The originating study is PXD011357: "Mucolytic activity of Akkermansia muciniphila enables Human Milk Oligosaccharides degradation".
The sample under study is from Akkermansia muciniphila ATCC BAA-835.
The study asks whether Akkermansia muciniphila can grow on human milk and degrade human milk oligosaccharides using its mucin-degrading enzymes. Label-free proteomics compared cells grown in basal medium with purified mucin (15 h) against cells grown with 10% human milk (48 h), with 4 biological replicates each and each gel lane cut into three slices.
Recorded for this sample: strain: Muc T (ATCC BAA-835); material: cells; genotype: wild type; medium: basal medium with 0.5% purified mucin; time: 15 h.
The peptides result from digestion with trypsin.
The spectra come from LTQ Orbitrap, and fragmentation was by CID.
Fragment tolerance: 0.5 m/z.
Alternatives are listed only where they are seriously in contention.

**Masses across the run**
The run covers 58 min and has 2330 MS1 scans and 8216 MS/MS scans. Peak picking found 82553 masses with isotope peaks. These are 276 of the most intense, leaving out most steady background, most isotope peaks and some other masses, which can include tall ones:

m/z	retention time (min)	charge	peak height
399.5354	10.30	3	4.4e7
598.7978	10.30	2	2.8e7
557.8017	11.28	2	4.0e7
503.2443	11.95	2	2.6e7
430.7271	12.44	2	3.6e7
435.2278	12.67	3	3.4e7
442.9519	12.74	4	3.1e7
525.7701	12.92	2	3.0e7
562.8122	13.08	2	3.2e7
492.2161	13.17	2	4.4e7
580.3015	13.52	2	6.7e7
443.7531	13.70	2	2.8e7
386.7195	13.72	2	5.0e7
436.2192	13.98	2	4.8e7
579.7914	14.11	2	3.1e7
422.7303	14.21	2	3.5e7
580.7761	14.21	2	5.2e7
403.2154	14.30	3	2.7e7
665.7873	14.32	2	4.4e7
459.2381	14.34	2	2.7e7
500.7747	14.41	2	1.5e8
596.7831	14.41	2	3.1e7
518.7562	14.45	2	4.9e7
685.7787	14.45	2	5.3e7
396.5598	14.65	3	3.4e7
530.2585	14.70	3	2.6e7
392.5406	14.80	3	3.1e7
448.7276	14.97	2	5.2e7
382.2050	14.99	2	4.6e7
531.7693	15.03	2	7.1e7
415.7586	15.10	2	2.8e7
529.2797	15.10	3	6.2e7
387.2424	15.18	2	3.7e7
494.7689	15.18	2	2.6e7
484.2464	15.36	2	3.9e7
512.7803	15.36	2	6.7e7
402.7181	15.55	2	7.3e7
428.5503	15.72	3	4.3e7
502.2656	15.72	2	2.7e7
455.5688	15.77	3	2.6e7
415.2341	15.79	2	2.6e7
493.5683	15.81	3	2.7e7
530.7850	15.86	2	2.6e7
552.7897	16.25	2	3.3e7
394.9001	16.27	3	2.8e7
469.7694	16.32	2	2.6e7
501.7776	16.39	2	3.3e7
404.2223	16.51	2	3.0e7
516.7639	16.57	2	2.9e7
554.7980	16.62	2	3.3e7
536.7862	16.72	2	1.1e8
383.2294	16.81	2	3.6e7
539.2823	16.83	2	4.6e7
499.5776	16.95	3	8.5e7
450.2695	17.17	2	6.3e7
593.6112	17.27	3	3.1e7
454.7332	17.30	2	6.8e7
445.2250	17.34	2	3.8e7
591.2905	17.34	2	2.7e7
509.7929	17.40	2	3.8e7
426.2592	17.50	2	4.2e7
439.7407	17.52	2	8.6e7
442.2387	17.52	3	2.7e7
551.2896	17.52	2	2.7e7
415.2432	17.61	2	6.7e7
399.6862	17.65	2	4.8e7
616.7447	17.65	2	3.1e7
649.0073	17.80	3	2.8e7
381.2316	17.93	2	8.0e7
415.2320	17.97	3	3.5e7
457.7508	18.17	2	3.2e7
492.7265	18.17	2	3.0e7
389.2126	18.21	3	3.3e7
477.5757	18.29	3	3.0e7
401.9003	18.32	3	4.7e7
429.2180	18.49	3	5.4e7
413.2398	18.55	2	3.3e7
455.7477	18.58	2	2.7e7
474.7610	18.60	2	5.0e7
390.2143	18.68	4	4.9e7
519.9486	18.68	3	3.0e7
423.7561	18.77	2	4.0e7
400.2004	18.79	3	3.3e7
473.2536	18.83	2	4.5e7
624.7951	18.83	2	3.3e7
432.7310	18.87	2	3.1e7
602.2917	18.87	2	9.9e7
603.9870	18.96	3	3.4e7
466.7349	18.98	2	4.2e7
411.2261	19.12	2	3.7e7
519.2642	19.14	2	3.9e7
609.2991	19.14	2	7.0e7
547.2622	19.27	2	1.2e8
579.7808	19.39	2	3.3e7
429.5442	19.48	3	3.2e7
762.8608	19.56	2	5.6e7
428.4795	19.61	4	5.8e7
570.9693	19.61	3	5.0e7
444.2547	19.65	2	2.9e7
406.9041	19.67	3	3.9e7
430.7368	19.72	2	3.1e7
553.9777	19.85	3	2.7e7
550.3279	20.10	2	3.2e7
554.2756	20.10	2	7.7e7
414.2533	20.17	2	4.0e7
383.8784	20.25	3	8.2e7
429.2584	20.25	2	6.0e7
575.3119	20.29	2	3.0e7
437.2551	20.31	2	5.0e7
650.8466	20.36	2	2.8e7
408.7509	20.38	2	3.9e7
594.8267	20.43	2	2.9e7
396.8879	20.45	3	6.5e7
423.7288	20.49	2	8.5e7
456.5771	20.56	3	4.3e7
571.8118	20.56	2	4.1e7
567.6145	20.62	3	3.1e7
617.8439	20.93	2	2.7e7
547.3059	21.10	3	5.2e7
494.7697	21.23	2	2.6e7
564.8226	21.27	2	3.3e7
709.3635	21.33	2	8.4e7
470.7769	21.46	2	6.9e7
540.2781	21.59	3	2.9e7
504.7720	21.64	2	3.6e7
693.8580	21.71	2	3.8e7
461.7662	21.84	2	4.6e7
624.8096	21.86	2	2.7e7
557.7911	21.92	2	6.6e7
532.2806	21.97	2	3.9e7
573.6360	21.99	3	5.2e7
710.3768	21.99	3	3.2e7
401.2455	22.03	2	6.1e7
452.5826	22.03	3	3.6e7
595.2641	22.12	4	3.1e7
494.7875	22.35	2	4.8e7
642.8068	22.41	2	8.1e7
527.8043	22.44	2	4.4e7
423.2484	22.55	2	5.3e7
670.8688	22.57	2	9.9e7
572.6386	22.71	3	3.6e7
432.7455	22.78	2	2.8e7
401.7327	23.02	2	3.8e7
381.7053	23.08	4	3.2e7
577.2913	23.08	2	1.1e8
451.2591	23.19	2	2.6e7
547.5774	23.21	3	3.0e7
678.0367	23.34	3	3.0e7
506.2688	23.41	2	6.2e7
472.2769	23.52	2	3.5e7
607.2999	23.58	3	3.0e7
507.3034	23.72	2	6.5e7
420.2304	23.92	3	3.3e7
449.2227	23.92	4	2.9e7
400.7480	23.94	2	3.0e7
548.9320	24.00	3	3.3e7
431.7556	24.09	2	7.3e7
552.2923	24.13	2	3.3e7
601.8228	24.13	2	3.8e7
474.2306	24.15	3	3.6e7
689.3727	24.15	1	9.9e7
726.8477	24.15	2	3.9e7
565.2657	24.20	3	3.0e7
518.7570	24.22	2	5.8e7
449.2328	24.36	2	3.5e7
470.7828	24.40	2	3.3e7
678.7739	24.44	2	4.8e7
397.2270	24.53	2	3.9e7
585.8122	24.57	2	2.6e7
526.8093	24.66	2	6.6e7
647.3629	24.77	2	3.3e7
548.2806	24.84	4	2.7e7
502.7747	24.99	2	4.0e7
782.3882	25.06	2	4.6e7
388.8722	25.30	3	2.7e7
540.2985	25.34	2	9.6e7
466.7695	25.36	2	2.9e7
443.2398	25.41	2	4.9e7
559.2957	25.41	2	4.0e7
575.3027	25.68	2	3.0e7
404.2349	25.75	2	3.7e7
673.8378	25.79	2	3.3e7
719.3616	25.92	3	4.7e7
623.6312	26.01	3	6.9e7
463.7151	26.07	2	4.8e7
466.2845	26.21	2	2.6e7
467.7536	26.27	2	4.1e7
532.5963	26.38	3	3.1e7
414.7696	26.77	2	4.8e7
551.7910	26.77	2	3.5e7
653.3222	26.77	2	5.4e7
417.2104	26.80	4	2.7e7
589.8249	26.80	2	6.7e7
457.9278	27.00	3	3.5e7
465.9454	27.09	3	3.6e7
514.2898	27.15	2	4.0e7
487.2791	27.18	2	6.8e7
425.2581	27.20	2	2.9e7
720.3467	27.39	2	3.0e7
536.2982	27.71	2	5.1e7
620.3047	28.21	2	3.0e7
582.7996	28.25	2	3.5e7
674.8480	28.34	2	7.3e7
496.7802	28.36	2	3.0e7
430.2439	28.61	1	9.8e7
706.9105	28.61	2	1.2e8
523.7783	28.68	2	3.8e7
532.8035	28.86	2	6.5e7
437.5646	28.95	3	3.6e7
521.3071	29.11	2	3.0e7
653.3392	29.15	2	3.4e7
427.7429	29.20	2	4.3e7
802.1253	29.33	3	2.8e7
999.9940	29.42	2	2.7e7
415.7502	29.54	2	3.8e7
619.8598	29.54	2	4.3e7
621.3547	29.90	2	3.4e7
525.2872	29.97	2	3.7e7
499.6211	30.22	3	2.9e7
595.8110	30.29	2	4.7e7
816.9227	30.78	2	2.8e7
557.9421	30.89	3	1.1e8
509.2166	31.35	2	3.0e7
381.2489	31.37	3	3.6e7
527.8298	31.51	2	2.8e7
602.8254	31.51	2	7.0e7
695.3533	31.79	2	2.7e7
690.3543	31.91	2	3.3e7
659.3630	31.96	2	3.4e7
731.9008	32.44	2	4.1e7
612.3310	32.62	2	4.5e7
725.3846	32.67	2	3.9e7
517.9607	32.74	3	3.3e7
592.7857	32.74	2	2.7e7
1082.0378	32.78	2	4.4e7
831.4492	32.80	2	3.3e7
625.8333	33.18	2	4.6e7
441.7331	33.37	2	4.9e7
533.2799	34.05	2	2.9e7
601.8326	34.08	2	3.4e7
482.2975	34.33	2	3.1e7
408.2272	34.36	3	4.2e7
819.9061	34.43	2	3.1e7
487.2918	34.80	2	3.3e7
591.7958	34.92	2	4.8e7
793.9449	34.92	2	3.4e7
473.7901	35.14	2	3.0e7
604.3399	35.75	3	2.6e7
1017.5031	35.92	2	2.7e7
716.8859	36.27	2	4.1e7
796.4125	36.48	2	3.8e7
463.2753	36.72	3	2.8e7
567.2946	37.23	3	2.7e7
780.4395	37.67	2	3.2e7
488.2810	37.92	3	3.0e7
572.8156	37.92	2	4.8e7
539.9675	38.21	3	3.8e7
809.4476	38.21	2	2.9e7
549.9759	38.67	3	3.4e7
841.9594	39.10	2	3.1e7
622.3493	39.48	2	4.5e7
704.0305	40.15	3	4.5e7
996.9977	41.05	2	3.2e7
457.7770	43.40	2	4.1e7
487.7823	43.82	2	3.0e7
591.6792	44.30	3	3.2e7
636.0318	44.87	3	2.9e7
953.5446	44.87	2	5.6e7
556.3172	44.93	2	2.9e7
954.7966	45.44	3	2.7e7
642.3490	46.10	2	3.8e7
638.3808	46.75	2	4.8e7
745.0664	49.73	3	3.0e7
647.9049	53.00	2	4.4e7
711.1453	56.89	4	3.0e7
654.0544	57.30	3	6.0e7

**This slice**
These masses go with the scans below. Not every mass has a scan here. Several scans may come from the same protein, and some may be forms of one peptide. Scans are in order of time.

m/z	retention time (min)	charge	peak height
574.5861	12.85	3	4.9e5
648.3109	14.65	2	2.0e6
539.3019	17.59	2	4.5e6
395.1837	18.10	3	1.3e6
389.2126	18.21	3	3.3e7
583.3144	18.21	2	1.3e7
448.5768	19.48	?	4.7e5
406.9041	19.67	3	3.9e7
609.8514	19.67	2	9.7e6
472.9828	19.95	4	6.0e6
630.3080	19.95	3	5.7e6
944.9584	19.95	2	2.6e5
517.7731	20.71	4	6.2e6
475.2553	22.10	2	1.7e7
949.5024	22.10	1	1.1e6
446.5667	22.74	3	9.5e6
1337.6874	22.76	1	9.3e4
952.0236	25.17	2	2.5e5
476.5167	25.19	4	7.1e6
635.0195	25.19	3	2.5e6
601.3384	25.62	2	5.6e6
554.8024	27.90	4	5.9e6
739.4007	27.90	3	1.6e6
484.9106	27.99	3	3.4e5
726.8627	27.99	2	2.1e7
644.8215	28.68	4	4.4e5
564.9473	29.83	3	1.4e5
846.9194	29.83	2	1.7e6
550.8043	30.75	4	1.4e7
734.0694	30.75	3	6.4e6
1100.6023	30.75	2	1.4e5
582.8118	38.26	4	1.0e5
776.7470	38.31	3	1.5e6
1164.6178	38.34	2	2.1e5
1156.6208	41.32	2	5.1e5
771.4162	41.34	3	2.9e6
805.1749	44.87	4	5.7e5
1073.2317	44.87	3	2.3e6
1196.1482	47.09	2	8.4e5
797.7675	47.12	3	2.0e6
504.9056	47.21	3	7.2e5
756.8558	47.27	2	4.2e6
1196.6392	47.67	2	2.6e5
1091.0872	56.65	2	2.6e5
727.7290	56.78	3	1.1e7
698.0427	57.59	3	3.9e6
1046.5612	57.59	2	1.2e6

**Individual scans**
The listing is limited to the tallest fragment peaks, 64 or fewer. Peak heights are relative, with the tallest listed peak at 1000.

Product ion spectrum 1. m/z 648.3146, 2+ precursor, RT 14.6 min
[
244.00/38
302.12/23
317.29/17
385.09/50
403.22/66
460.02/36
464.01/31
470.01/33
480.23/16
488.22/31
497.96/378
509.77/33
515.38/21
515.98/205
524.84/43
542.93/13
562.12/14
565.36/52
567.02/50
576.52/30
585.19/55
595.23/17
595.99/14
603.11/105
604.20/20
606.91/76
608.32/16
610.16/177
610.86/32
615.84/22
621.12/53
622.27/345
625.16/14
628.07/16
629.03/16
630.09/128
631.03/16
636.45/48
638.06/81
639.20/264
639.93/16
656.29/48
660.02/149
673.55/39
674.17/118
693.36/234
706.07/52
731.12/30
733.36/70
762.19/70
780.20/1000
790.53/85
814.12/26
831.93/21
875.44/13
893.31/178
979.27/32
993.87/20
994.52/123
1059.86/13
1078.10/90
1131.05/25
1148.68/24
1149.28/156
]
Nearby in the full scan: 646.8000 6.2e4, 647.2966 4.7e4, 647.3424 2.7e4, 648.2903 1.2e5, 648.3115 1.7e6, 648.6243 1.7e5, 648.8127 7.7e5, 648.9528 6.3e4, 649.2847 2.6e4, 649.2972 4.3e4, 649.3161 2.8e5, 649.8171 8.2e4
Proposed peptides:
1) DGETISAGTM[Oxidation]VAK, 99%
Source protein: DNA-directed RNA polymerase subunit beta' (rpoC, B2UQY1)
Peak assignments: 302.12 is b3, 385.09 is b4-H2O, 403.22 is b4, 464.01 is y4, 488.22 is a5, 497.96 is y10++ or b5-H2O, 515.98 is b5, 565.36 is y5, 585.19 is b6-H2O, 603.11 is b6, 622.27 is y6, 639.20 is precursor-H2O++, 656.29 is b7-H2O, 674.17 is b7, 693.36 is y7, 731.12 is b8, 762.19 is y8-H2O, 780.20 is y8, 814.12 is b9-H2O, 893.31 is y9, 979.27 is b10, 994.52 is y10, 1078.10 is b11, 1149.28 is b12

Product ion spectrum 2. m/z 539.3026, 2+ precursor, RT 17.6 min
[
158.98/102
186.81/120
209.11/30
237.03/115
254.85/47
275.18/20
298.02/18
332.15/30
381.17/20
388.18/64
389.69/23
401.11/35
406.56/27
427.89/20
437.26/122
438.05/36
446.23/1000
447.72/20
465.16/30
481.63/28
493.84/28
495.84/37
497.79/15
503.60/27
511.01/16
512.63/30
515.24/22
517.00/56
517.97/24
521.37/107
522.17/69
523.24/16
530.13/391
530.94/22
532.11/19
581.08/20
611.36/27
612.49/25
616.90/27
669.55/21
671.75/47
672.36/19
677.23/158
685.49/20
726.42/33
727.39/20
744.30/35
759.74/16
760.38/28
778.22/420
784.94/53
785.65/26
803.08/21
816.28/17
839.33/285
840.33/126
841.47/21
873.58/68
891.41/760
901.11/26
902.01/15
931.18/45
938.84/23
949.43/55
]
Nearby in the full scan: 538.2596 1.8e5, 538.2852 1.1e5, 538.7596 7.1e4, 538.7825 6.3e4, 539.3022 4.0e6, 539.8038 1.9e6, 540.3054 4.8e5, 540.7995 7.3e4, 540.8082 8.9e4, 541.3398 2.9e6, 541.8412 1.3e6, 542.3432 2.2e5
Proposed peptides:
1) SVLTC[Carbamidomethyl]ELKK, 99%
Source protein: DNA-directed RNA polymerase subunit beta' (rpoC, B2UQY1)
Peak assignments: 158.98 is a2, 186.81 is b2, 275.18 is y2, 388.18 is y3, 401.11 is b4, 437.26 is y7-H2O++, 446.23 is y7++, 530.13 is precursor-H2O++, 677.23 is y5, 760.38 is y6-H2O, 778.22 is y6, 891.41 is y7

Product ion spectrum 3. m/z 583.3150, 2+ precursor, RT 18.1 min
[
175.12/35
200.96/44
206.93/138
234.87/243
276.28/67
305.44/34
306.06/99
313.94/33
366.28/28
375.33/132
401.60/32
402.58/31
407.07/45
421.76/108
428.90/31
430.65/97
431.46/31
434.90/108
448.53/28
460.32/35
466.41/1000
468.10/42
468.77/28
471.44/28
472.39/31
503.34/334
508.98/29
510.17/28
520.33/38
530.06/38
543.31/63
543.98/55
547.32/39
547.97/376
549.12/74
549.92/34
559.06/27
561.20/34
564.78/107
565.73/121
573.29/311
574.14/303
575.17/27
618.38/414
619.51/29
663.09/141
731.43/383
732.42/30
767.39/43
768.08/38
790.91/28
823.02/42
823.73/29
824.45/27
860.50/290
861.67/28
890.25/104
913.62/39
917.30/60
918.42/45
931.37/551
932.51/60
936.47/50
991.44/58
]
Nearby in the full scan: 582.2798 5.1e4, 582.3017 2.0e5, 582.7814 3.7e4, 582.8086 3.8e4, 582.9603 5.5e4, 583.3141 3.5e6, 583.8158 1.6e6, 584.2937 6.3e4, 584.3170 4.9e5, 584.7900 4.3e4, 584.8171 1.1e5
Proposed peptides:
1) AYAELDKVTR, 99%
Source protein: DNA-directed RNA polymerase subunit beta' (rpoC, B2UQY1)
Peak assignments: 175.12 is y1, 206.93 is a2, 234.87 is b2, 276.28 is y2, 306.06 is b3, 375.33 is y3, 407.07 is a4, 421.76 is y7-H2O++, 430.65 is y7++, 434.90 is b4, 466.41 is y8++, 503.34 is y4, 547.97 is y9++ or b5, 618.38 is y5, 619.51 is y5 isotope, 663.09 is b6, 731.43 is y6, 732.42 is y6 isotope, 860.50 is y7, 861.67 is y7 isotope, 890.25 is b8, 931.37 is y8, 932.51 is y8 isotope, 991.44 is b9

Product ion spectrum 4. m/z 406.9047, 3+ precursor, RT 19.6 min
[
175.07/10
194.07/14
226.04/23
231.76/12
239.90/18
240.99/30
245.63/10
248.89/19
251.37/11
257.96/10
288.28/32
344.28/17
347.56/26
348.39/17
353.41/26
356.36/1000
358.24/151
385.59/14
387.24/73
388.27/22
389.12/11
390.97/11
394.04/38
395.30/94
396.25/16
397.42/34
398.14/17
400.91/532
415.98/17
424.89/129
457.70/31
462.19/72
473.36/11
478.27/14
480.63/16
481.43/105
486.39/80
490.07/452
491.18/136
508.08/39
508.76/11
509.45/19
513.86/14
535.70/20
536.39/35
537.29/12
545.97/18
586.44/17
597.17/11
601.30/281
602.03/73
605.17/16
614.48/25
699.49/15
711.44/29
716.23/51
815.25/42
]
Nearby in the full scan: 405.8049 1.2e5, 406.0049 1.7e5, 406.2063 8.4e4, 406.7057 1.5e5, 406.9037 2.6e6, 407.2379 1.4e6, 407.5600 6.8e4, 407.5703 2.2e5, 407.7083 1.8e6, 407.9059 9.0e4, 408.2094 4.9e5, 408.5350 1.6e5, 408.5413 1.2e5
Proposed peptides:
1) QELHPQVVIR, 99%
Source protein: DNA-directed RNA polymerase subunit beta' (rpoC, B2UQY1)
Peak assignments: 240.99 is b2-NH3, 288.28 is y2, 356.36 is y6++, 358.24 is b6-H2O++ or y9-H2O+++, 387.24 is y3, 388.27 is y3 isotope, 400.91 is precursor-H2O+++, 424.89 is y7++, 481.43 is y8++, 486.39 is y4, 490.07 is b4-H2O, 491.18 is b4-H2O isotope, 508.08 is b4, 614.48 is y5, 711.44 is y6

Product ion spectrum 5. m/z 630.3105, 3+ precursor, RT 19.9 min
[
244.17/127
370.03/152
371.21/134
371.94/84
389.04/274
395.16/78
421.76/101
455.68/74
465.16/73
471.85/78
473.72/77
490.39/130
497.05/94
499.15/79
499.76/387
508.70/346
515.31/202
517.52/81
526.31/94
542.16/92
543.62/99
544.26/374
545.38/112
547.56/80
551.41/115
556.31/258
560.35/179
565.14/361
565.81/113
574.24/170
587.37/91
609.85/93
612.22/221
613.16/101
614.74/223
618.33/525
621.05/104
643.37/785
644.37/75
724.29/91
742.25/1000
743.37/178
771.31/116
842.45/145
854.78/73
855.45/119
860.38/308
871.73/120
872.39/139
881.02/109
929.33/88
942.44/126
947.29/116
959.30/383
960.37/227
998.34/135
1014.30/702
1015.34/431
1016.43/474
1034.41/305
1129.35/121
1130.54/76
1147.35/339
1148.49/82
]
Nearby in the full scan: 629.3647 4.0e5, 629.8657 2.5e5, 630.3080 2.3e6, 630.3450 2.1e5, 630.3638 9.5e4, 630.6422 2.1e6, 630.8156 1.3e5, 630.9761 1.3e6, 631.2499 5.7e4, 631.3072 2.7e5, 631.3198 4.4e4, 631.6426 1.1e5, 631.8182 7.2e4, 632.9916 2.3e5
Proposed peptides:
1) ETDRETGASSLVVMEHK, 99%
Source protein: DNA-directed RNA polymerase subunit beta' (rpoC, B2UQY1)
Peak assignments: 421.76 is b8-H2O++, 465.16 is b9-H2O++, 471.85 is y8++, 508.70 is b10-H2O++, 515.31 is y9++ or y14+++, 544.26 is y4, 545.38 is y4 isotope, 574.24 is b11++, 587.37 is y16+++, 614.74 is b12-H2O++, 643.37 is y5, 644.37 is y5 isotope, 742.25 is y6, 743.37 is y6 isotope, 771.31 is b7-H2O, 855.45 is y7, 860.38 is b8, 942.44 is y8, 947.29 is b9, 1016.43 is b10-H2O, 1034.41 is b10

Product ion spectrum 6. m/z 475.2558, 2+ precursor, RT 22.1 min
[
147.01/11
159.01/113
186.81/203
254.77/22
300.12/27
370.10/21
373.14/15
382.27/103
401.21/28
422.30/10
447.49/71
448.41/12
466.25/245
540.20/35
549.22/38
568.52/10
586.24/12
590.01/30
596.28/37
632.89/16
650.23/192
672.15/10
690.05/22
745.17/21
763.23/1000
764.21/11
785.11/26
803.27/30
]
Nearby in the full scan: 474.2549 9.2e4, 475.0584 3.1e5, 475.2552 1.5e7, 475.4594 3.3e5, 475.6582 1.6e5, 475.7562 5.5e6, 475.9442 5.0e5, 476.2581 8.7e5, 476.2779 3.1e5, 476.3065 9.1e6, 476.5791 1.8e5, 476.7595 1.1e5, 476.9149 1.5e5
Relative to scan 2, the neutral mass is about 128.09 Da lighter. The peaks in common include that scan's b4. Shifted by that mass, divided by the ion's charge: scan 2's y2 to 147.01 (y1 here), y5 to 549.22 (y4 here), y6 to 650.23 (y5 here), y7 to 763.23 (y6 here), y7++ to 382.27 (y6++ here).
Proposed peptides:
1) SVLTC[Carbamidomethyl]ELK, 99%
Source protein: DNA-directed RNA polymerase subunit beta' (rpoC, B2UQY1)
Peak assignments: 147.01 is y1, 159.01 is a2, 300.12 is b3, 382.27 is y6++, 401.21 is b4, 466.25 is precursor-H2O++, 549.22 is y4, 650.23 is y5, 745.17 is y6-H2O, 763.23 is y6, 764.21 is y6 isotope, 803.27 is b7

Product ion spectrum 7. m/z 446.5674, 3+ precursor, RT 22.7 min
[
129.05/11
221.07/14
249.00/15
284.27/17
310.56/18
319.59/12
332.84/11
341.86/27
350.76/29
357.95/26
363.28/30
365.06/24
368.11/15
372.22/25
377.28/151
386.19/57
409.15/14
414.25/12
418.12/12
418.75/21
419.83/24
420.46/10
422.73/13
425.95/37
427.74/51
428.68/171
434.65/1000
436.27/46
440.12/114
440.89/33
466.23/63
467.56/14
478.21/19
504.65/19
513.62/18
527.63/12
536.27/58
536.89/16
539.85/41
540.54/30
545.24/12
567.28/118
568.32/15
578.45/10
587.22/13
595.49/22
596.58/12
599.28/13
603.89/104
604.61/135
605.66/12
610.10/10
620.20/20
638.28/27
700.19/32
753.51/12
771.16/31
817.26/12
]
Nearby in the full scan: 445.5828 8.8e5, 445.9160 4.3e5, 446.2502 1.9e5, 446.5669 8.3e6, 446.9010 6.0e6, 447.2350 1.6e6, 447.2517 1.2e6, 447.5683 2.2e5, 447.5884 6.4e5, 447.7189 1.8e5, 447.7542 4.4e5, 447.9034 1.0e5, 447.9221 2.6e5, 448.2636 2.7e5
Proposed peptides:
1) TFHVGGTATTAFK, 99%
Source protein: DNA-directed RNA polymerase subunit beta' (rpoC, B2UQY1)
Peak assignments: 350.76 is b7++, 365.06 is y3, 377.28 is b8-H2O++, 466.23 is y4, 536.27 is y11-H2O++, 567.28 is y5, 568.32 is y5 isotope, 638.28 is y6, 700.19 is b7

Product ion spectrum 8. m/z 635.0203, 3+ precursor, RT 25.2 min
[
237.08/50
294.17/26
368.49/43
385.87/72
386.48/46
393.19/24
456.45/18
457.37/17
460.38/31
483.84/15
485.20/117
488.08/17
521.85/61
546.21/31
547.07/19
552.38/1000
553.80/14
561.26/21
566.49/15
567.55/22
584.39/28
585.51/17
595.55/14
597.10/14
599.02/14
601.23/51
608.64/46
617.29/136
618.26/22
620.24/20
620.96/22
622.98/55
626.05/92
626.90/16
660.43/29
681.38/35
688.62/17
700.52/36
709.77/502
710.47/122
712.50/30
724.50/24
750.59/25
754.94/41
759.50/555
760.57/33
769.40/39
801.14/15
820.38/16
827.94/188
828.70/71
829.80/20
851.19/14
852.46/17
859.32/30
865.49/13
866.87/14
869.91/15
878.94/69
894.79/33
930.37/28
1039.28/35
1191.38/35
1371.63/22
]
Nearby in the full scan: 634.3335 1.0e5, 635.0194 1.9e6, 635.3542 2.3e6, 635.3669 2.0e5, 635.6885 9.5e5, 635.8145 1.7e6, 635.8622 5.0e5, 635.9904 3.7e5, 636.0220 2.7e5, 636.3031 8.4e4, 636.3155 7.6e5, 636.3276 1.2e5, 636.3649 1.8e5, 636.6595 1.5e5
Proposed peptides:
1) TFHVGGTATTAFKQPIVK, 99%
Source protein: DNA-directed RNA polymerase subunit beta' (rpoC, B2UQY1)
Peak assignments: 485.20 is b4, 552.38 is y16+++, 584.39 is y5, 660.43 is b13++, 681.38 is y13++, 709.77 is y14++, 712.50 is y6, 724.50 is b14++, 759.50 is y15++, 827.94 is y16++, 859.32 is y7, 878.94 is b17++, 930.37 is y8, 1191.38 is b12

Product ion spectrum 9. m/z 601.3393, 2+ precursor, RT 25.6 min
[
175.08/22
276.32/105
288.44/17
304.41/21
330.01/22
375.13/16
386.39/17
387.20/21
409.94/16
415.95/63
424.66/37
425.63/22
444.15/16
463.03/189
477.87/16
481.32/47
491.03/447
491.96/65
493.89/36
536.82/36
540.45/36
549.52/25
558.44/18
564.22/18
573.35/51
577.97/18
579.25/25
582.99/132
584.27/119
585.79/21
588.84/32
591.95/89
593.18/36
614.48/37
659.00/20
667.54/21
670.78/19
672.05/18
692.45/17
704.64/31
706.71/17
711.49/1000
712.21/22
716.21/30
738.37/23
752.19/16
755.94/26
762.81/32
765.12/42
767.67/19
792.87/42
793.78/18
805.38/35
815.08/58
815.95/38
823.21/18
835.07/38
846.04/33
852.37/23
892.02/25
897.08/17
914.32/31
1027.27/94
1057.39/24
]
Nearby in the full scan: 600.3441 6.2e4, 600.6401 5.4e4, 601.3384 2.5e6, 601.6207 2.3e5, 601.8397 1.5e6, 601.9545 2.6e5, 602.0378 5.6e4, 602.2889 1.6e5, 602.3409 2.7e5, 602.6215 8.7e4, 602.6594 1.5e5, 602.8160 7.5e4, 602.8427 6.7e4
Against scan 4, the neutral mass is about 17.03 Da lighter. Recurring here: scan 4's y3, y6, y7++ and y8++. Moved by the same mass: that scan's b4 to 491.03.
Proposed peptides:
1) [Gln->pyro-Glu]-QELHPQVVIR, 99%
Source protein: DNA-directed RNA polymerase subunit beta' (rpoC, B2UQY1)
Peak assignments: 175.08 is y1, 387.20 is y3, 424.66 is y7++, 463.03 is a4, 481.32 is y8++, 491.03 is b4, 491.96 is b4 isotope, 591.95 is precursor-H2O++, 711.49 is y6, 716.21 is b6, 815.08 is b7, 815.95 is b7 isotope, 914.32 is b8, 1027.27 is b9

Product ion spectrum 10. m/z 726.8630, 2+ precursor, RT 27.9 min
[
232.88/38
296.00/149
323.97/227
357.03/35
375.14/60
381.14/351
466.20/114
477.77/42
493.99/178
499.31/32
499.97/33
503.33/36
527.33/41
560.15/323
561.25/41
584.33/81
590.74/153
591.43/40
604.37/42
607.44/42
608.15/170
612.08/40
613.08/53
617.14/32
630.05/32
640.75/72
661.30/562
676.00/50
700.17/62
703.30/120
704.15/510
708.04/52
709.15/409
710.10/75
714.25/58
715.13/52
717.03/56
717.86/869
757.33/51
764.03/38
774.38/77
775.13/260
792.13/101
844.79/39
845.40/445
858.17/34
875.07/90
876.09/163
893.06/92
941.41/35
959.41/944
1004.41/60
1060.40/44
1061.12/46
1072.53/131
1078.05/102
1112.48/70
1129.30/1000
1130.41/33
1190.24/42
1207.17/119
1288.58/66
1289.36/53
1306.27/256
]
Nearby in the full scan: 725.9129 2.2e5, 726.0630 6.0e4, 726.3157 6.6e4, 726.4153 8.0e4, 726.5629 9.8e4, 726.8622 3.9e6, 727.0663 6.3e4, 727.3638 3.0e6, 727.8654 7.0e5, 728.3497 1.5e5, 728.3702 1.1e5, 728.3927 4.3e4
Proposed peptides:
1) C[Carbamidomethyl]YGLNLATGQEVK, 99%
Source protein: DNA-directed RNA polymerase subunit beta' (rpoC, B2UQY1)
Peak assignments: 296.00 is a2, 323.97 is b2, 357.03 is y3-H2O, 375.14 is y3, 381.14 is b3, 466.20 is a4, 493.99 is b4, 503.33 is y4, 560.15 is y5, 561.25 is y5 isotope, 608.15 is b5, 661.30 is y6, 703.30 is b6-H2O, 704.15 is b6-NH3, 714.25 is y7-H2O, 717.86 is precursor-H2O++, 774.38 is b7-H2O, 775.13 is b7-NH3, 792.13 is b7, 845.40 is y8, 875.07 is b8-H2O, 876.09 is b8-NH3, 893.06 is b8, 941.41 is y9-H2O, 959.41 is y9, 1060.40 is b10-H2O, 1072.53 is y10, 1112.48 is y11-NH3, 1129.30 is y11, 1130.41 is y11 isotope, 1190.24 is b11-NH3, 1207.17 is b11, 1288.58 is b12-H2O, 1306.27 is b12

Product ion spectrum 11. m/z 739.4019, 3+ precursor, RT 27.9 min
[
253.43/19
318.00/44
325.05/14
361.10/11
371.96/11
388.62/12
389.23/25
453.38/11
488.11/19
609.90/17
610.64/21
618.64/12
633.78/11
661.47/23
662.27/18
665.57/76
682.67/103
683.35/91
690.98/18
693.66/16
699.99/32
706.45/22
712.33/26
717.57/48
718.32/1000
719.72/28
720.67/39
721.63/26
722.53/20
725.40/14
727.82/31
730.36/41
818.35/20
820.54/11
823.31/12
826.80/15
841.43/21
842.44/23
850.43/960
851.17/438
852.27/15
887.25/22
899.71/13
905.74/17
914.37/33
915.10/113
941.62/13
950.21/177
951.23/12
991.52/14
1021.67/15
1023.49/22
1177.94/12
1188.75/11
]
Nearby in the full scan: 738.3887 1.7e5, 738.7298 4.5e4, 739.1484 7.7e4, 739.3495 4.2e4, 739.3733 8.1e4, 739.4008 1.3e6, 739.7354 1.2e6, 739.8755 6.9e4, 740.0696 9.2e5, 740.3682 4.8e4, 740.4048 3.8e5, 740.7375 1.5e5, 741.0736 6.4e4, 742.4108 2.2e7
Proposed peptides:
1) GLM[Oxidation]AKPSGEIIERPITANFR, 99%
Source protein: DNA-directed RNA polymerase subunit beta' (rpoC, B2UQY1)
Peak assignments: 318.00 is b3, 389.23 is b4, 665.57 is y11++, 682.67 is y18+++, 683.35 is b7-H2O, 699.99 is b13++, 841.43 is y15-H2O++, 850.43 is y15++, 887.25 is b9, 914.37 is y16++, 950.21 is y17++, 1023.49 is y18++

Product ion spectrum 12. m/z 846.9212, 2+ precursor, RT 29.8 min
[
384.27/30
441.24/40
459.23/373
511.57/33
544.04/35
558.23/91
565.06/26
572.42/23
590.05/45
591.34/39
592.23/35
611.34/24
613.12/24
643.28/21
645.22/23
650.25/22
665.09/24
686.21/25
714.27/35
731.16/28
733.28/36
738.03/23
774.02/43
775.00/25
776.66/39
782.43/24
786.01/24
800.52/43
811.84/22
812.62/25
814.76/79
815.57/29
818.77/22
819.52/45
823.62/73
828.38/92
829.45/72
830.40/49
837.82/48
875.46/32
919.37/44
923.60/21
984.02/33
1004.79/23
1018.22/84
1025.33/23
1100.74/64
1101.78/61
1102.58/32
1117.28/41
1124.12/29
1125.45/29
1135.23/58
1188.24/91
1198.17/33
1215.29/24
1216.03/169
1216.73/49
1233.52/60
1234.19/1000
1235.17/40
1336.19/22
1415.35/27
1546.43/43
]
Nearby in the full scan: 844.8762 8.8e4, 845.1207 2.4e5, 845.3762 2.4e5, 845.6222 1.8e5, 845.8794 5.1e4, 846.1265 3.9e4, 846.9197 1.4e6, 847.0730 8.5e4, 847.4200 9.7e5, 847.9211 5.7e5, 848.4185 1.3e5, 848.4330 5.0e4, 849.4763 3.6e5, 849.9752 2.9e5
Proposed peptides:
1) SGC[Carbamidomethyl]SIGIVDM[Oxidation]VVPSQK, 90%
Source protein: DNA-directed RNA polymerase subunit beta' (rpoC, B2UQY1)
Peak assignments: 459.23 is y4, 544.04 is b6-H2O, 558.23 is y5, 774.02 is b8, 775.00 is b8 isotope, 1018.22 is y9, 1117.28 is b11-H2O, 1135.23 is b11, 1188.24 is y11, 1234.19 is b12, 1235.17 is b12 isotope, 1546.43 is b15

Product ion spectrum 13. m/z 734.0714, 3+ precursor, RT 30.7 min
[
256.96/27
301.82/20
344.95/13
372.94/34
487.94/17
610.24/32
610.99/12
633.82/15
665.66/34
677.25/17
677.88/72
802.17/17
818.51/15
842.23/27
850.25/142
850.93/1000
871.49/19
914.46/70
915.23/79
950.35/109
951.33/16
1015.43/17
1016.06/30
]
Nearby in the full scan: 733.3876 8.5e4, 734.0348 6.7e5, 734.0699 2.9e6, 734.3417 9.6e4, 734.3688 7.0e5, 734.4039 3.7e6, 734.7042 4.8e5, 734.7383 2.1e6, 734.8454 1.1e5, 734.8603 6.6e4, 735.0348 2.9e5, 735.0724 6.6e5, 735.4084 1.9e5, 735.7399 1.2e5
Compared with scan 11, the neutral mass is about 15.99 Da lighter. Shared peaks include that scan's y11++, y15++, y16++ and y17++. Moved by the same mass: scan 11's b4 to 372.94.
Proposed peptides:
1) GLMAKPSGEIIERPITANFR, 90%
Source protein: DNA-directed RNA polymerase subunit beta' (rpoC, B2UQY1)
Peak assignments: 372.94 is b4, 610.24 is y16+++, 665.66 is y11++, 850.93 is y15++, 914.46 is y16++, 950.35 is y17++

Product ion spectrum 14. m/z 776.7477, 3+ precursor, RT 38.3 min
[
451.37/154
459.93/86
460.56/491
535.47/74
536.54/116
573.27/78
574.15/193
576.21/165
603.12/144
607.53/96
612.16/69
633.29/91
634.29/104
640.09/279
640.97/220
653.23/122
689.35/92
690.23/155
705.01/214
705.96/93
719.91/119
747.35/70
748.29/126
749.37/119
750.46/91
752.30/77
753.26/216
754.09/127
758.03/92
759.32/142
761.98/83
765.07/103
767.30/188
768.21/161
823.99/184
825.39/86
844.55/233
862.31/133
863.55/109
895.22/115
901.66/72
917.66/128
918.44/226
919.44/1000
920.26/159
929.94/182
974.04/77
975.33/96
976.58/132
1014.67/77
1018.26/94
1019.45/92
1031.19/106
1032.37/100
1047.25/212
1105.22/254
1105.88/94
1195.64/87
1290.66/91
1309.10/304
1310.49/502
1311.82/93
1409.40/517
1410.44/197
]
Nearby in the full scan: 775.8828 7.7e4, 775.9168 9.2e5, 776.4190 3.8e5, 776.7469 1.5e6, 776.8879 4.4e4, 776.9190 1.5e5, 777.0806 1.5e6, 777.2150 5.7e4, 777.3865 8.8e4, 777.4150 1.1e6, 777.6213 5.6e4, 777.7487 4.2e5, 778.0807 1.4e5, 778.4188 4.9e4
Proposed peptides:
1) IGEAVGIIAAQSIGEPGTQLTM[Oxidation]R, 98%
Source protein: DNA-directed RNA polymerase subunit beta' (rpoC, B2UQY1)
Peak assignments: 460.56 is y8++, 640.09 is b7, 653.23 is y12++, 747.35 is y6-H2O, 753.26 is b8, 754.09 is b8 isotope, 765.07 is y6, 895.22 is b10, 901.66 is y17++, 919.44 is y8, 920.26 is y8 isotope, 929.94 is y18++, 1014.67 is y20++, 1031.19 is y9-NH3, 1105.22 is y10, 1409.40 is b15, 1410.44 is b15 isotope

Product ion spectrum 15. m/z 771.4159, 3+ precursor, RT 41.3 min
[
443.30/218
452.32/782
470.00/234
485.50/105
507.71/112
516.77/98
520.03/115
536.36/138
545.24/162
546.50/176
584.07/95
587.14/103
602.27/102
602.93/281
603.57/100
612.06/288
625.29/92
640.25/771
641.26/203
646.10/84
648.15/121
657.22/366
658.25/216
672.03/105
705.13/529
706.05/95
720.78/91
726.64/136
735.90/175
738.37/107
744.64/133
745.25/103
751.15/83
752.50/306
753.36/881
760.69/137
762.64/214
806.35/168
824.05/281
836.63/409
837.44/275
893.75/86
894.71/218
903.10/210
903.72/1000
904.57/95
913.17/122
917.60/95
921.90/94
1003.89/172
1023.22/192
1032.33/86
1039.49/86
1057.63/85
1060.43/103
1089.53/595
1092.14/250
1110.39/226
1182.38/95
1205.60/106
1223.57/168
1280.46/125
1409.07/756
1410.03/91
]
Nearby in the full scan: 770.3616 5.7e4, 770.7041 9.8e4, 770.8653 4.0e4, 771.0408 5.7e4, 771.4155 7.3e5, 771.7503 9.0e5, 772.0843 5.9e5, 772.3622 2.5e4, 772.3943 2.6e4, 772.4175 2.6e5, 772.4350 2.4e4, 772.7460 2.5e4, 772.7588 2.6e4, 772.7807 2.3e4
Relative to scan 14, this peptide measures about 16.00 Da lighter. The peaks in common include scan 14's b7 and b8. Shifted by that mass, divided by the ion's charge: that scan's y8 to 903.10, y8++ to 452.32, y10 to 1089.53, y17++ to 893.75, y18++ to 921.90.
Proposed peptides:
1) IGEAVGIIAAQSIGEPGTQLTMR, 99%
Source protein: DNA-directed RNA polymerase subunit beta' (rpoC, B2UQY1)
Peak assignments: 452.32 is y8++, 470.00 is b5, 516.77 is y9++, 520.03 is y4, 545.24 is y10++, 640.25 is b7, 641.26 is b7 isotope, 648.15 is y5, 705.13 is b15++, 744.64 is y14++ or b16-H2O++, 753.36 is b8, 806.35 is y7 or b9-H2O, 836.63 is y16++, 893.75 is y17++, 903.10 is y8, 921.90 is y18++, 1003.89 is b21++, 1023.22 is b11, 1032.33 is y9, 1089.53 is y10, 1110.39 is b12, 1223.57 is b13, 1280.46 is b14

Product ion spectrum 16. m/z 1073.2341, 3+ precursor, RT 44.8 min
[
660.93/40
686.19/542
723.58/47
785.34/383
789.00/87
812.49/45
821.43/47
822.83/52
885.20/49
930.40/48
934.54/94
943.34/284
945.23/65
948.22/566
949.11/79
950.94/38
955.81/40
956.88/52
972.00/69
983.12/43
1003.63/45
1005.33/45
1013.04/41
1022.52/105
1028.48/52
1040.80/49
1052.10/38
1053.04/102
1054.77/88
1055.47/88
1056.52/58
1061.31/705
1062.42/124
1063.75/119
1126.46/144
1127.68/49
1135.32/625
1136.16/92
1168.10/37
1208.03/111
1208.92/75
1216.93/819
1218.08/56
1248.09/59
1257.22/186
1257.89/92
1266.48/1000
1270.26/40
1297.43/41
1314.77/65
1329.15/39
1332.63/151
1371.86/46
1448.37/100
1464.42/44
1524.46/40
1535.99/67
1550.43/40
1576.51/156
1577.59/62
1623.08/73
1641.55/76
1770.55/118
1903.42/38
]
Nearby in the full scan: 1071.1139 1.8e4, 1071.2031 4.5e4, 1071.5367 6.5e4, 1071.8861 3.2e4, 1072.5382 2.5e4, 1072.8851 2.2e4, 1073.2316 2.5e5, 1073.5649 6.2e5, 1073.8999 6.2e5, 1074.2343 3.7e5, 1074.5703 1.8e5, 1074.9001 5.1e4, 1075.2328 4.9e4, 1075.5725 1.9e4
Proposed peptides:
1) IENEQGRELESYQPVIGTILYVPNGGTIK, 99%
Source protein: DNA-directed RNA polymerase subunit beta' (rpoC, B2UQY1)
Peak assignments: 686.19 is y7, 723.58 is y14++, 785.34 is y8, 789.00 is b13++, 821.43 is y16++, 930.40 is y9-H2O, 934.54 is b16-H2O++, 943.34 is b16++, 948.22 is y9, 949.11 is y9 isotope, 972.00 is b17++, 1022.52 is b18++, 1061.31 is y10, 1062.42 is y10 isotope, 1126.46 is b20-H2O++, 1135.32 is b20++, 1208.03 is b21-H2O++, 1216.93 is b21++, 1257.89 is b22-H2O++ or b22-NH3++, 1266.48 is b22++, 1332.63 is y13, 1448.37 is b12, 1576.51 is b13, 1577.59 is b13 isotope

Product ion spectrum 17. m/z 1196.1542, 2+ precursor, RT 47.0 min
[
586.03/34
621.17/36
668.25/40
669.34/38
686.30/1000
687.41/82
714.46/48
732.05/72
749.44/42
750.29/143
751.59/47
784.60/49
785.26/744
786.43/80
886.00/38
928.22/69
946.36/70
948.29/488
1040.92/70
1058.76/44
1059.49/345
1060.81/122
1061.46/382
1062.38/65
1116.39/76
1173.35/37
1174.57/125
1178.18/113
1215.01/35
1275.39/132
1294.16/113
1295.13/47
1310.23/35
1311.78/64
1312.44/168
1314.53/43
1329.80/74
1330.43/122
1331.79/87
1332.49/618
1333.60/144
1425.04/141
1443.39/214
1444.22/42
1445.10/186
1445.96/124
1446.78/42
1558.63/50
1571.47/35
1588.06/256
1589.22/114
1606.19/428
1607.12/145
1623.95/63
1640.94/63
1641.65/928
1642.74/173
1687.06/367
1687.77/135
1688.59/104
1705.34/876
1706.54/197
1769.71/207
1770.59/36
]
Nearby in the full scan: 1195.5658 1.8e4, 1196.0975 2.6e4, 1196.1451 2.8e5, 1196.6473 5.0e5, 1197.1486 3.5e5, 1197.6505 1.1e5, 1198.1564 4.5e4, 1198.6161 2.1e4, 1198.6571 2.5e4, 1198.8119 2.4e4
Compared with scan 16, the neutral mass is about 826.39 Da lighter. Shared peaks include scan 16's y7, y8, y9, y10 and y13. Shifted by that mass: that scan's b13 to 750.29 (b6 here).
Proposed peptides:
1) ELESYQPVIGTILYVPNGGTIK, 90%
Source protein: DNA-directed RNA polymerase subunit beta' (rpoC, B2UQY1)
Peak assignments: 668.25 is y7-H2O, 686.30 is y7, 687.41 is y7 isotope, 732.05 is b6-H2O, 750.29 is b6, 785.26 is y8, 786.43 is y8 isotope, 928.22 is b8-H2O, 946.36 is b8, 948.29 is y9, 1059.49 is b9, 1061.46 is y10, 1062.38 is y10 isotope, 1116.39 is b10, 1174.57 is y11, 1275.39 is y12, 1312.44 is b12-H2O, 1314.53 is y13-H2O, 1330.43 is b12, 1332.49 is y13, 1333.60 is y13 isotope, 1443.39 is b13, 1444.22 is b13 isotope, 1623.95 is y16-H2O, 1641.65 is y16, 1642.74 is y16 isotope, 1687.77 is b15-H2O, 1688.59 is b15-H2O isotope, 1769.71 is y17, 1770.59 is y17 isotope

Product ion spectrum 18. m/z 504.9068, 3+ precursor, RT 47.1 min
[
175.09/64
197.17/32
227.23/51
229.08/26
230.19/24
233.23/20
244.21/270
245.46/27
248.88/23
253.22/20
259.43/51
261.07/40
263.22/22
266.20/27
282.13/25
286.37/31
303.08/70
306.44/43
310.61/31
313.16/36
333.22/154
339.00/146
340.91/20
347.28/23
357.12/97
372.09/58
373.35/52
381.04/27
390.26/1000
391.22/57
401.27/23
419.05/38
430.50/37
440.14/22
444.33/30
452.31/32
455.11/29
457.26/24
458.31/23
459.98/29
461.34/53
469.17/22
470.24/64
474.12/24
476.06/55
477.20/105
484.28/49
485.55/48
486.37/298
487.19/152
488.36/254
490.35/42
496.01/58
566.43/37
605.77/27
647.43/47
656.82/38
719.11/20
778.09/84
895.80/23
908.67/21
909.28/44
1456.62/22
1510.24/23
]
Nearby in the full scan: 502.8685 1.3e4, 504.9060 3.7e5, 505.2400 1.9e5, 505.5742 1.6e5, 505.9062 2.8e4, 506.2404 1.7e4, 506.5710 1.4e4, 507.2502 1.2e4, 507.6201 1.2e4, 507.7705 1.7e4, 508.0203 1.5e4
Proposed peptides:
1) MASPLFMMVDSGAR, 99%
Source protein: DNA-directed RNA polymerase subunit beta' (rpoC, B2UQY1)
Peak assignments: 229.08 is y2-NH3, 244.21 is y5-H2O++, 253.22 is y5++, 303.08 is y3, 372.09 is y4-H2O, 390.26 is y4, 391.22 is y4 isotope, 455.11 is b8++, 605.77 is b11++, 778.09 is b7, 909.28 is b8

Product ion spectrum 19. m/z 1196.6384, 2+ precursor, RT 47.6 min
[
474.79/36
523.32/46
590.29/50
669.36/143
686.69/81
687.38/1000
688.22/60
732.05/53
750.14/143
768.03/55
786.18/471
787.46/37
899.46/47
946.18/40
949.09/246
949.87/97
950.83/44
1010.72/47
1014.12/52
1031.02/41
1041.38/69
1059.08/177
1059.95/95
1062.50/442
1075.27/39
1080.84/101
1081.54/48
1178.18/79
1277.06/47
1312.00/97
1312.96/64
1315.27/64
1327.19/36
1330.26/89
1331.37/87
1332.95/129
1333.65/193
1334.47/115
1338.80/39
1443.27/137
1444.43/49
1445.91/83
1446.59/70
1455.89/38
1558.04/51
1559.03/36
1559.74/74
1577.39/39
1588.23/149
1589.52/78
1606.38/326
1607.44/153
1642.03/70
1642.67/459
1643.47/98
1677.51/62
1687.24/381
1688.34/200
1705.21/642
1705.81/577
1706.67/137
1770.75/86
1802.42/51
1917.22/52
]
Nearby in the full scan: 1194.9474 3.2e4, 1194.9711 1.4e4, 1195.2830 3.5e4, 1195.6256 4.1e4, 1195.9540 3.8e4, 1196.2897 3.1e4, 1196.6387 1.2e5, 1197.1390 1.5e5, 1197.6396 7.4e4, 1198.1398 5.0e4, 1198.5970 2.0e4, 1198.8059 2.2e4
Relative to scan 17, this peptide measures about 0.97 Da heavier. Shared peaks include scan 17's b6, b8 and b12.
Proposed peptides:
1) ELESYQPVIGTILYVPN[Deamidated]GGTIK, 80%
Source protein: DNA-directed RNA polymerase subunit beta' (rpoC, B2UQY1), if the peptide is right
Peak assignments: 590.29 is y6, 669.36 is y7-H2O, 687.38 is y7, 688.22 is y7 isotope, 732.05 is b6-H2O, 750.14 is b6, 786.18 is y8, 946.18 is b8, 949.09 is y9, 1041.38 is b9-H2O, 1062.50 is y10, 1330.26 is b12, 1331.37 is b12 isotope, 1333.65 is y13, 1334.47 is y13 isotope, 1446.59 is y14, 1642.67 is y16, 1643.47 is y16 isotope, 1705.81 is b15, 1706.67 is b15 isotope, 1770.75 is y17

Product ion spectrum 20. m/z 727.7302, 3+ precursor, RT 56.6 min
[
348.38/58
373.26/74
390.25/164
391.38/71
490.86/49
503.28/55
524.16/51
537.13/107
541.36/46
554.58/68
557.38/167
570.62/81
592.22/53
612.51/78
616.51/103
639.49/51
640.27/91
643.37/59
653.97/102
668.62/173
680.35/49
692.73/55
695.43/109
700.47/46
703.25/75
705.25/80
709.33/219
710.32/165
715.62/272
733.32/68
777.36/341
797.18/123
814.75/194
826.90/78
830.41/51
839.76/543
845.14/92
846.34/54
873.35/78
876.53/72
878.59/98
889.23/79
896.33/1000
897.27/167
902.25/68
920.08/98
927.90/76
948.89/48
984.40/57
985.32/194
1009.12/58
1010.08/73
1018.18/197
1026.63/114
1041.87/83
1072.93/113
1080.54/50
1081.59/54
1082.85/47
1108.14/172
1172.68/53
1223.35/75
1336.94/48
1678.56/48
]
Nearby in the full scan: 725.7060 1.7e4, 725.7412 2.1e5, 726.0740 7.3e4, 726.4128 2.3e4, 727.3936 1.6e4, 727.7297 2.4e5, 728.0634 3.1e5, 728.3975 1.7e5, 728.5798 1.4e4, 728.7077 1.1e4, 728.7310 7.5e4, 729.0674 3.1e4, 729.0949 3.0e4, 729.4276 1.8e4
Proposed peptides:
1) IVDPVSGEVIVDINDLINEK, 99%
Source protein: DNA-directed RNA polymerase subunit beta' (rpoC, B2UQY1)
Peak assignments: 390.25 is y3, 503.28 is y4, 524.16 is b5, 537.13 is y9++, 616.51 is y5, 640.27 is a7, 643.37 is y11++, 668.62 is b13++, 692.73 is y12++, 777.36 is y14-NH3++ or y14-H2O++, 797.18 is b8, 839.76 is b16++, 845.14 is y7, 846.34 is y7 isotope, 896.33 is b9 or b17++, 985.32 is y18++, 1018.18 is b19++, 1172.68 is y10, 1223.35 is b12

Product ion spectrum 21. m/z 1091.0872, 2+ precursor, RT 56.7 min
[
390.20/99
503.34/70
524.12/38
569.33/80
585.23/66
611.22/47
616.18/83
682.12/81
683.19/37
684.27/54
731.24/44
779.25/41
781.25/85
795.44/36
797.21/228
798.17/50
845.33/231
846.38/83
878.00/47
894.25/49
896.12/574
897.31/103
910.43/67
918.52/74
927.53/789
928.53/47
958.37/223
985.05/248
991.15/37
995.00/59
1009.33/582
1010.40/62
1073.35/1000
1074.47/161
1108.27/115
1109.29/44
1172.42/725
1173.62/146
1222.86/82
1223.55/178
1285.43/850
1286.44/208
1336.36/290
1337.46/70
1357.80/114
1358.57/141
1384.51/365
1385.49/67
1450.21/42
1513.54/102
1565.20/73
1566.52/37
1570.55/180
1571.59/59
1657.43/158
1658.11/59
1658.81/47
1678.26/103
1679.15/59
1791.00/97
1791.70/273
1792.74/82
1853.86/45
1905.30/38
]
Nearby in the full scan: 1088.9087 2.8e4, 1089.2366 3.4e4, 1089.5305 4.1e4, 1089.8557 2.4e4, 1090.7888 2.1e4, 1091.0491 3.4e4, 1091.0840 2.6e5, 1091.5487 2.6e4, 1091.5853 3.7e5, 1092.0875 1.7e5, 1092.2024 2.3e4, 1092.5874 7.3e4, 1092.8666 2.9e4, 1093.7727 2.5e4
Same neutral mass as scan 20, in a different charge state and at about the same time. The peaks in common include scan 20's b5, b8, b12, y5, y7, y10 and y18++.
Proposed peptides:
1) IVDPVSGEVIVDINDLINEK, 99%
Source protein: DNA-directed RNA polymerase subunit beta' (rpoC, B2UQY1)
Peak assignments: 524.12 is b5, 611.22 is b6, 616.18 is y5, 731.24 is y6, 779.25 is b8-H2O, 797.21 is b8, 798.17 is b8 isotope, 845.33 is y7, 846.38 is y7 isotope, 896.12 is b9, 897.31 is b9 isotope, 927.53 is y17++, 958.37 is y8, 985.05 is y18++, 991.15 is b10-H2O, 1009.33 is b10, 1010.40 is b10 isotope, 1073.35 is y9, 1074.47 is y9 isotope, 1108.27 is b11, 1109.29 is b11 isotope, 1172.42 is y10, 1223.55 is b12, 1285.43 is y11, 1286.44 is y11 isotope, 1336.36 is b13, 1337.46 is b13 isotope, 1384.51 is y12, 1385.49 is y12 isotope, 1513.54 is y13, 1570.55 is y14, 1571.59 is y14 isotope, 1657.43 is y15, 1791.70 is b17, 1792.74 is b17 isotope, 1853.86 is y17

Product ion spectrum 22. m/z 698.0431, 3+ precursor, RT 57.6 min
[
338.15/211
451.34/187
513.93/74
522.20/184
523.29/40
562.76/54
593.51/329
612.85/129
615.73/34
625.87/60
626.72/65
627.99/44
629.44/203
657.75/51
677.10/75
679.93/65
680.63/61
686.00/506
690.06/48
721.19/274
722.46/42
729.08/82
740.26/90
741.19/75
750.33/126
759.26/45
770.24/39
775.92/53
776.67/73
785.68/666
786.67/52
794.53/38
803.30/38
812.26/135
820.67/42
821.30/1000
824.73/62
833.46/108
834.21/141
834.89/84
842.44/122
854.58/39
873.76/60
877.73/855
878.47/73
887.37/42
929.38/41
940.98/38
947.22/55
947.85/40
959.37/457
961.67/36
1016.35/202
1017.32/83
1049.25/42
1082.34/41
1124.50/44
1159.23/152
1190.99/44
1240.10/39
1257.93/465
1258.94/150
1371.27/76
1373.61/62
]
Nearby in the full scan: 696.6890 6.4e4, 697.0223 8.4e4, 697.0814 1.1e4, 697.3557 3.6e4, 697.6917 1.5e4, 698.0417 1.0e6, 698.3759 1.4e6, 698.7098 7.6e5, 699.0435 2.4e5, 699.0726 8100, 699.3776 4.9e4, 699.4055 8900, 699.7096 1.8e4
Proposed peptides:
1) VVDIWTQTTDVIQAALYR, 99%
Source protein: DNA-directed RNA polymerase subunit beta' (rpoC, B2UQY1)
Peak assignments: 338.15 is y2, 451.34 is y3, 522.20 is y4, 523.29 is y4 isotope, 593.51 is y5, 625.87 is y11++, 686.00 is b12++, 690.06 is y12++, 721.19 is y6, 740.26 is y13++, 750.33 is b13++, 785.68 is b14++, 812.26 is b15-H2O++, 821.30 is b15++, 833.46 is y14++, 834.21 is y7, 842.44 is b7, 877.73 is b16++, 959.37 is b17++

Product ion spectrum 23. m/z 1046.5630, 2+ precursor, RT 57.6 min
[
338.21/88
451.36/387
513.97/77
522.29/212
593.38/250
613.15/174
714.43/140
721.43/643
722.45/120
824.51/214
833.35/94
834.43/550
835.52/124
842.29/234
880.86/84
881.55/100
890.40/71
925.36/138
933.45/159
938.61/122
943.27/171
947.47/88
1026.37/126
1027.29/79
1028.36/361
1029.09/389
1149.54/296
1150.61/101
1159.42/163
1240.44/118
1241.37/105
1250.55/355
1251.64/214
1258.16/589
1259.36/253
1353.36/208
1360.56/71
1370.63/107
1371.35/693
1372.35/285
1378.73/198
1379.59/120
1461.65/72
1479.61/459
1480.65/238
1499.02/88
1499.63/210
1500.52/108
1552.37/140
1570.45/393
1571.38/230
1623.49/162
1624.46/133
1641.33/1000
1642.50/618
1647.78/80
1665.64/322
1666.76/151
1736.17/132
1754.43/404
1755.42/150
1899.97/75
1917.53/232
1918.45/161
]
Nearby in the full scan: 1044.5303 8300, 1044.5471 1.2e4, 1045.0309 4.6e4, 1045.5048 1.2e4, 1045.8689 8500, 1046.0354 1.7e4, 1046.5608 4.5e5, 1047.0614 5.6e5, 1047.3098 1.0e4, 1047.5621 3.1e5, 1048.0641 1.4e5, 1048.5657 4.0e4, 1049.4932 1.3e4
The same neutral mass as scan 22, in a different charge state and at about the same time. Shared peaks include that scan's b7, y2, y3, y4, y5, y6, y7 and y14++.
Proposed peptides:
1) VVDIWTQTTDVIQAALYR, 99%
Source protein: DNA-directed RNA polymerase subunit beta' (rpoC, B2UQY1)
Peak assignments: 338.21 is y2, 451.36 is y3, 522.29 is y4, 593.38 is y5, 613.15 is b5, 714.43 is b6, 721.43 is y6, 722.45 is y6 isotope, 824.51 is y14-H2O++ or b7-H2O, 833.35 is y14++, 834.43 is y7, 835.52 is y7 isotope, 842.29 is b7, 880.86 is y15-H2O++, 890.40 is y15++, 925.36 is b8-H2O, 933.45 is y8, 943.27 is b8, 947.47 is y16++, 1026.37 is b9-H2O, 1149.54 is y10, 1150.61 is y10 isotope, 1159.42 is b10, 1240.44 is b11-H2O, 1241.37 is b11-H2O isotope, 1250.55 is y11, 1251.64 is y11 isotope, 1360.56 is y12-H2O, 1371.35 is b12, 1372.35 is b12 isotope, 1378.73 is y12, 1379.59 is y12 isotope, 1461.65 is y13-H2O, 1479.61 is y13, 1480.65 is y13 isotope, 1499.63 is b13, 1500.52 is b13 isotope, 1570.45 is b14, 1571.38 is b14 isotope, 1647.78 is y14-H2O, 1665.64 is y14, 1666.76 is y14 isotope, 1899.97 is b17-H2O

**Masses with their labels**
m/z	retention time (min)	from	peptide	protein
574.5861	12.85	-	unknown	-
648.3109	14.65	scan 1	DGETISAGTM[Oxidation]VAK	rpoC
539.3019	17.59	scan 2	SVLTC[Carbamidomethyl]ELKK	rpoC
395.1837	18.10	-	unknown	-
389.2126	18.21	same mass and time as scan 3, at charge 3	AYAELDKVTR	rpoC
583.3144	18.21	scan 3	AYAELDKVTR	rpoC
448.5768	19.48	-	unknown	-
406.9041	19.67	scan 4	QELHPQVVIR	rpoC
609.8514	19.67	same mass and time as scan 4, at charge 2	QELHPQVVIR	rpoC
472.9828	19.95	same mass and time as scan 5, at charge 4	ETDRETGASSLVVMEHK	rpoC
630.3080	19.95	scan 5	ETDRETGASSLVVMEHK	rpoC
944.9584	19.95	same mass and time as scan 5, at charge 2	ETDRETGASSLVVMEHK	rpoC
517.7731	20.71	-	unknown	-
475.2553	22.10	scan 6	SVLTC[Carbamidomethyl]ELK	rpoC
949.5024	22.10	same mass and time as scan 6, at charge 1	SVLTC[Carbamidomethyl]ELK	rpoC
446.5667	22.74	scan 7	TFHVGGTATTAFK	rpoC
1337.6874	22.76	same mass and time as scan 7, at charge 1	TFHVGGTATTAFK	rpoC
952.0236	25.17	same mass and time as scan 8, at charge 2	TFHVGGTATTAFKQPIVK	rpoC
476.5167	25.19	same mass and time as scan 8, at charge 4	TFHVGGTATTAFKQPIVK	rpoC
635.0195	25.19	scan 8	TFHVGGTATTAFKQPIVK	rpoC
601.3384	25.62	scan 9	[Gln->pyro-Glu]-QELHPQVVIR	rpoC
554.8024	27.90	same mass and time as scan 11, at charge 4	GLM[Oxidation]AKPSGEIIERPITANFR	rpoC
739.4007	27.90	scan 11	GLM[Oxidation]AKPSGEIIERPITANFR	rpoC
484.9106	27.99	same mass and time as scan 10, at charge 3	C[Carbamidomethyl]YGLNLATGQEVK	rpoC
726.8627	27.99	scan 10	C[Carbamidomethyl]YGLNLATGQEVK	rpoC
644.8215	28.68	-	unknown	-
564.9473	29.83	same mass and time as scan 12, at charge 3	SGC[Carbamidomethyl]SIGIVDM[Oxidation]VVPSQK	rpoC
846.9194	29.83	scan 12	SGC[Carbamidomethyl]SIGIVDM[Oxidation]VVPSQK	rpoC
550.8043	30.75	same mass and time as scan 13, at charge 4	GLMAKPSGEIIERPITANFR	rpoC
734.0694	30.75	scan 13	GLMAKPSGEIIERPITANFR	rpoC
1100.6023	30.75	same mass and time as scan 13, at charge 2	GLMAKPSGEIIERPITANFR	rpoC
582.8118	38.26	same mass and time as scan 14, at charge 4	IGEAVGIIAAQSIGEPGTQLTM[Oxidation]R	rpoC
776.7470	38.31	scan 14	IGEAVGIIAAQSIGEPGTQLTM[Oxidation]R	rpoC
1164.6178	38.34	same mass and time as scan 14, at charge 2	IGEAVGIIAAQSIGEPGTQLTM[Oxidation]R	rpoC
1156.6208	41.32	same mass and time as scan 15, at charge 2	IGEAVGIIAAQSIGEPGTQLTMR	rpoC
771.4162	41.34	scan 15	IGEAVGIIAAQSIGEPGTQLTMR	rpoC
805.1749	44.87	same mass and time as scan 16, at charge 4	IENEQGRELESYQPVIGTILYVPNGGTIK	rpoC
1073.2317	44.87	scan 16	IENEQGRELESYQPVIGTILYVPNGGTIK	rpoC
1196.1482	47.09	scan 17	ELESYQPVIGTILYVPNGGTIK	rpoC
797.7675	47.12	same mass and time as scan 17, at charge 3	ELESYQPVIGTILYVPNGGTIK	rpoC
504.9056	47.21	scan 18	MASPLFMMVDSGAR	rpoC
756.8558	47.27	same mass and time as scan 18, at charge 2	MASPLFMMVDSGAR	rpoC
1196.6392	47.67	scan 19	ELESYQPVIGTILYVPN[Deamidated]GGTIK (uncertain)	rpoC, if the peptide is right
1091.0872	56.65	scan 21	IVDPVSGEVIVDINDLINEK	rpoC
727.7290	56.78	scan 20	IVDPVSGEVIVDINDLINEK	rpoC
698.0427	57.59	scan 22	VVDIWTQTTDVIQAALYR	rpoC
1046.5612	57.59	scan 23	VVDIWTQTTDVIQAALYR	rpoC

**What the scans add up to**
- Scans 1, 2, 3, 4, 5, 6, 7, 8, 9, 10, 11, 12, 13, 14, 15, 16, 17, 18, 20, 21, 22 and 23: 17 peptides of DNA-directed RNA polymerase subunit beta' (rpoC, B2UQY1). These scans cover residues 646-661, 668-677, 693-710, 720-733, 747-766, 850-869, 886-894, 900-953, 987-1015, 1052-1078 and 1101-1113 of its 1398 residues. Scan 19 may belong here too.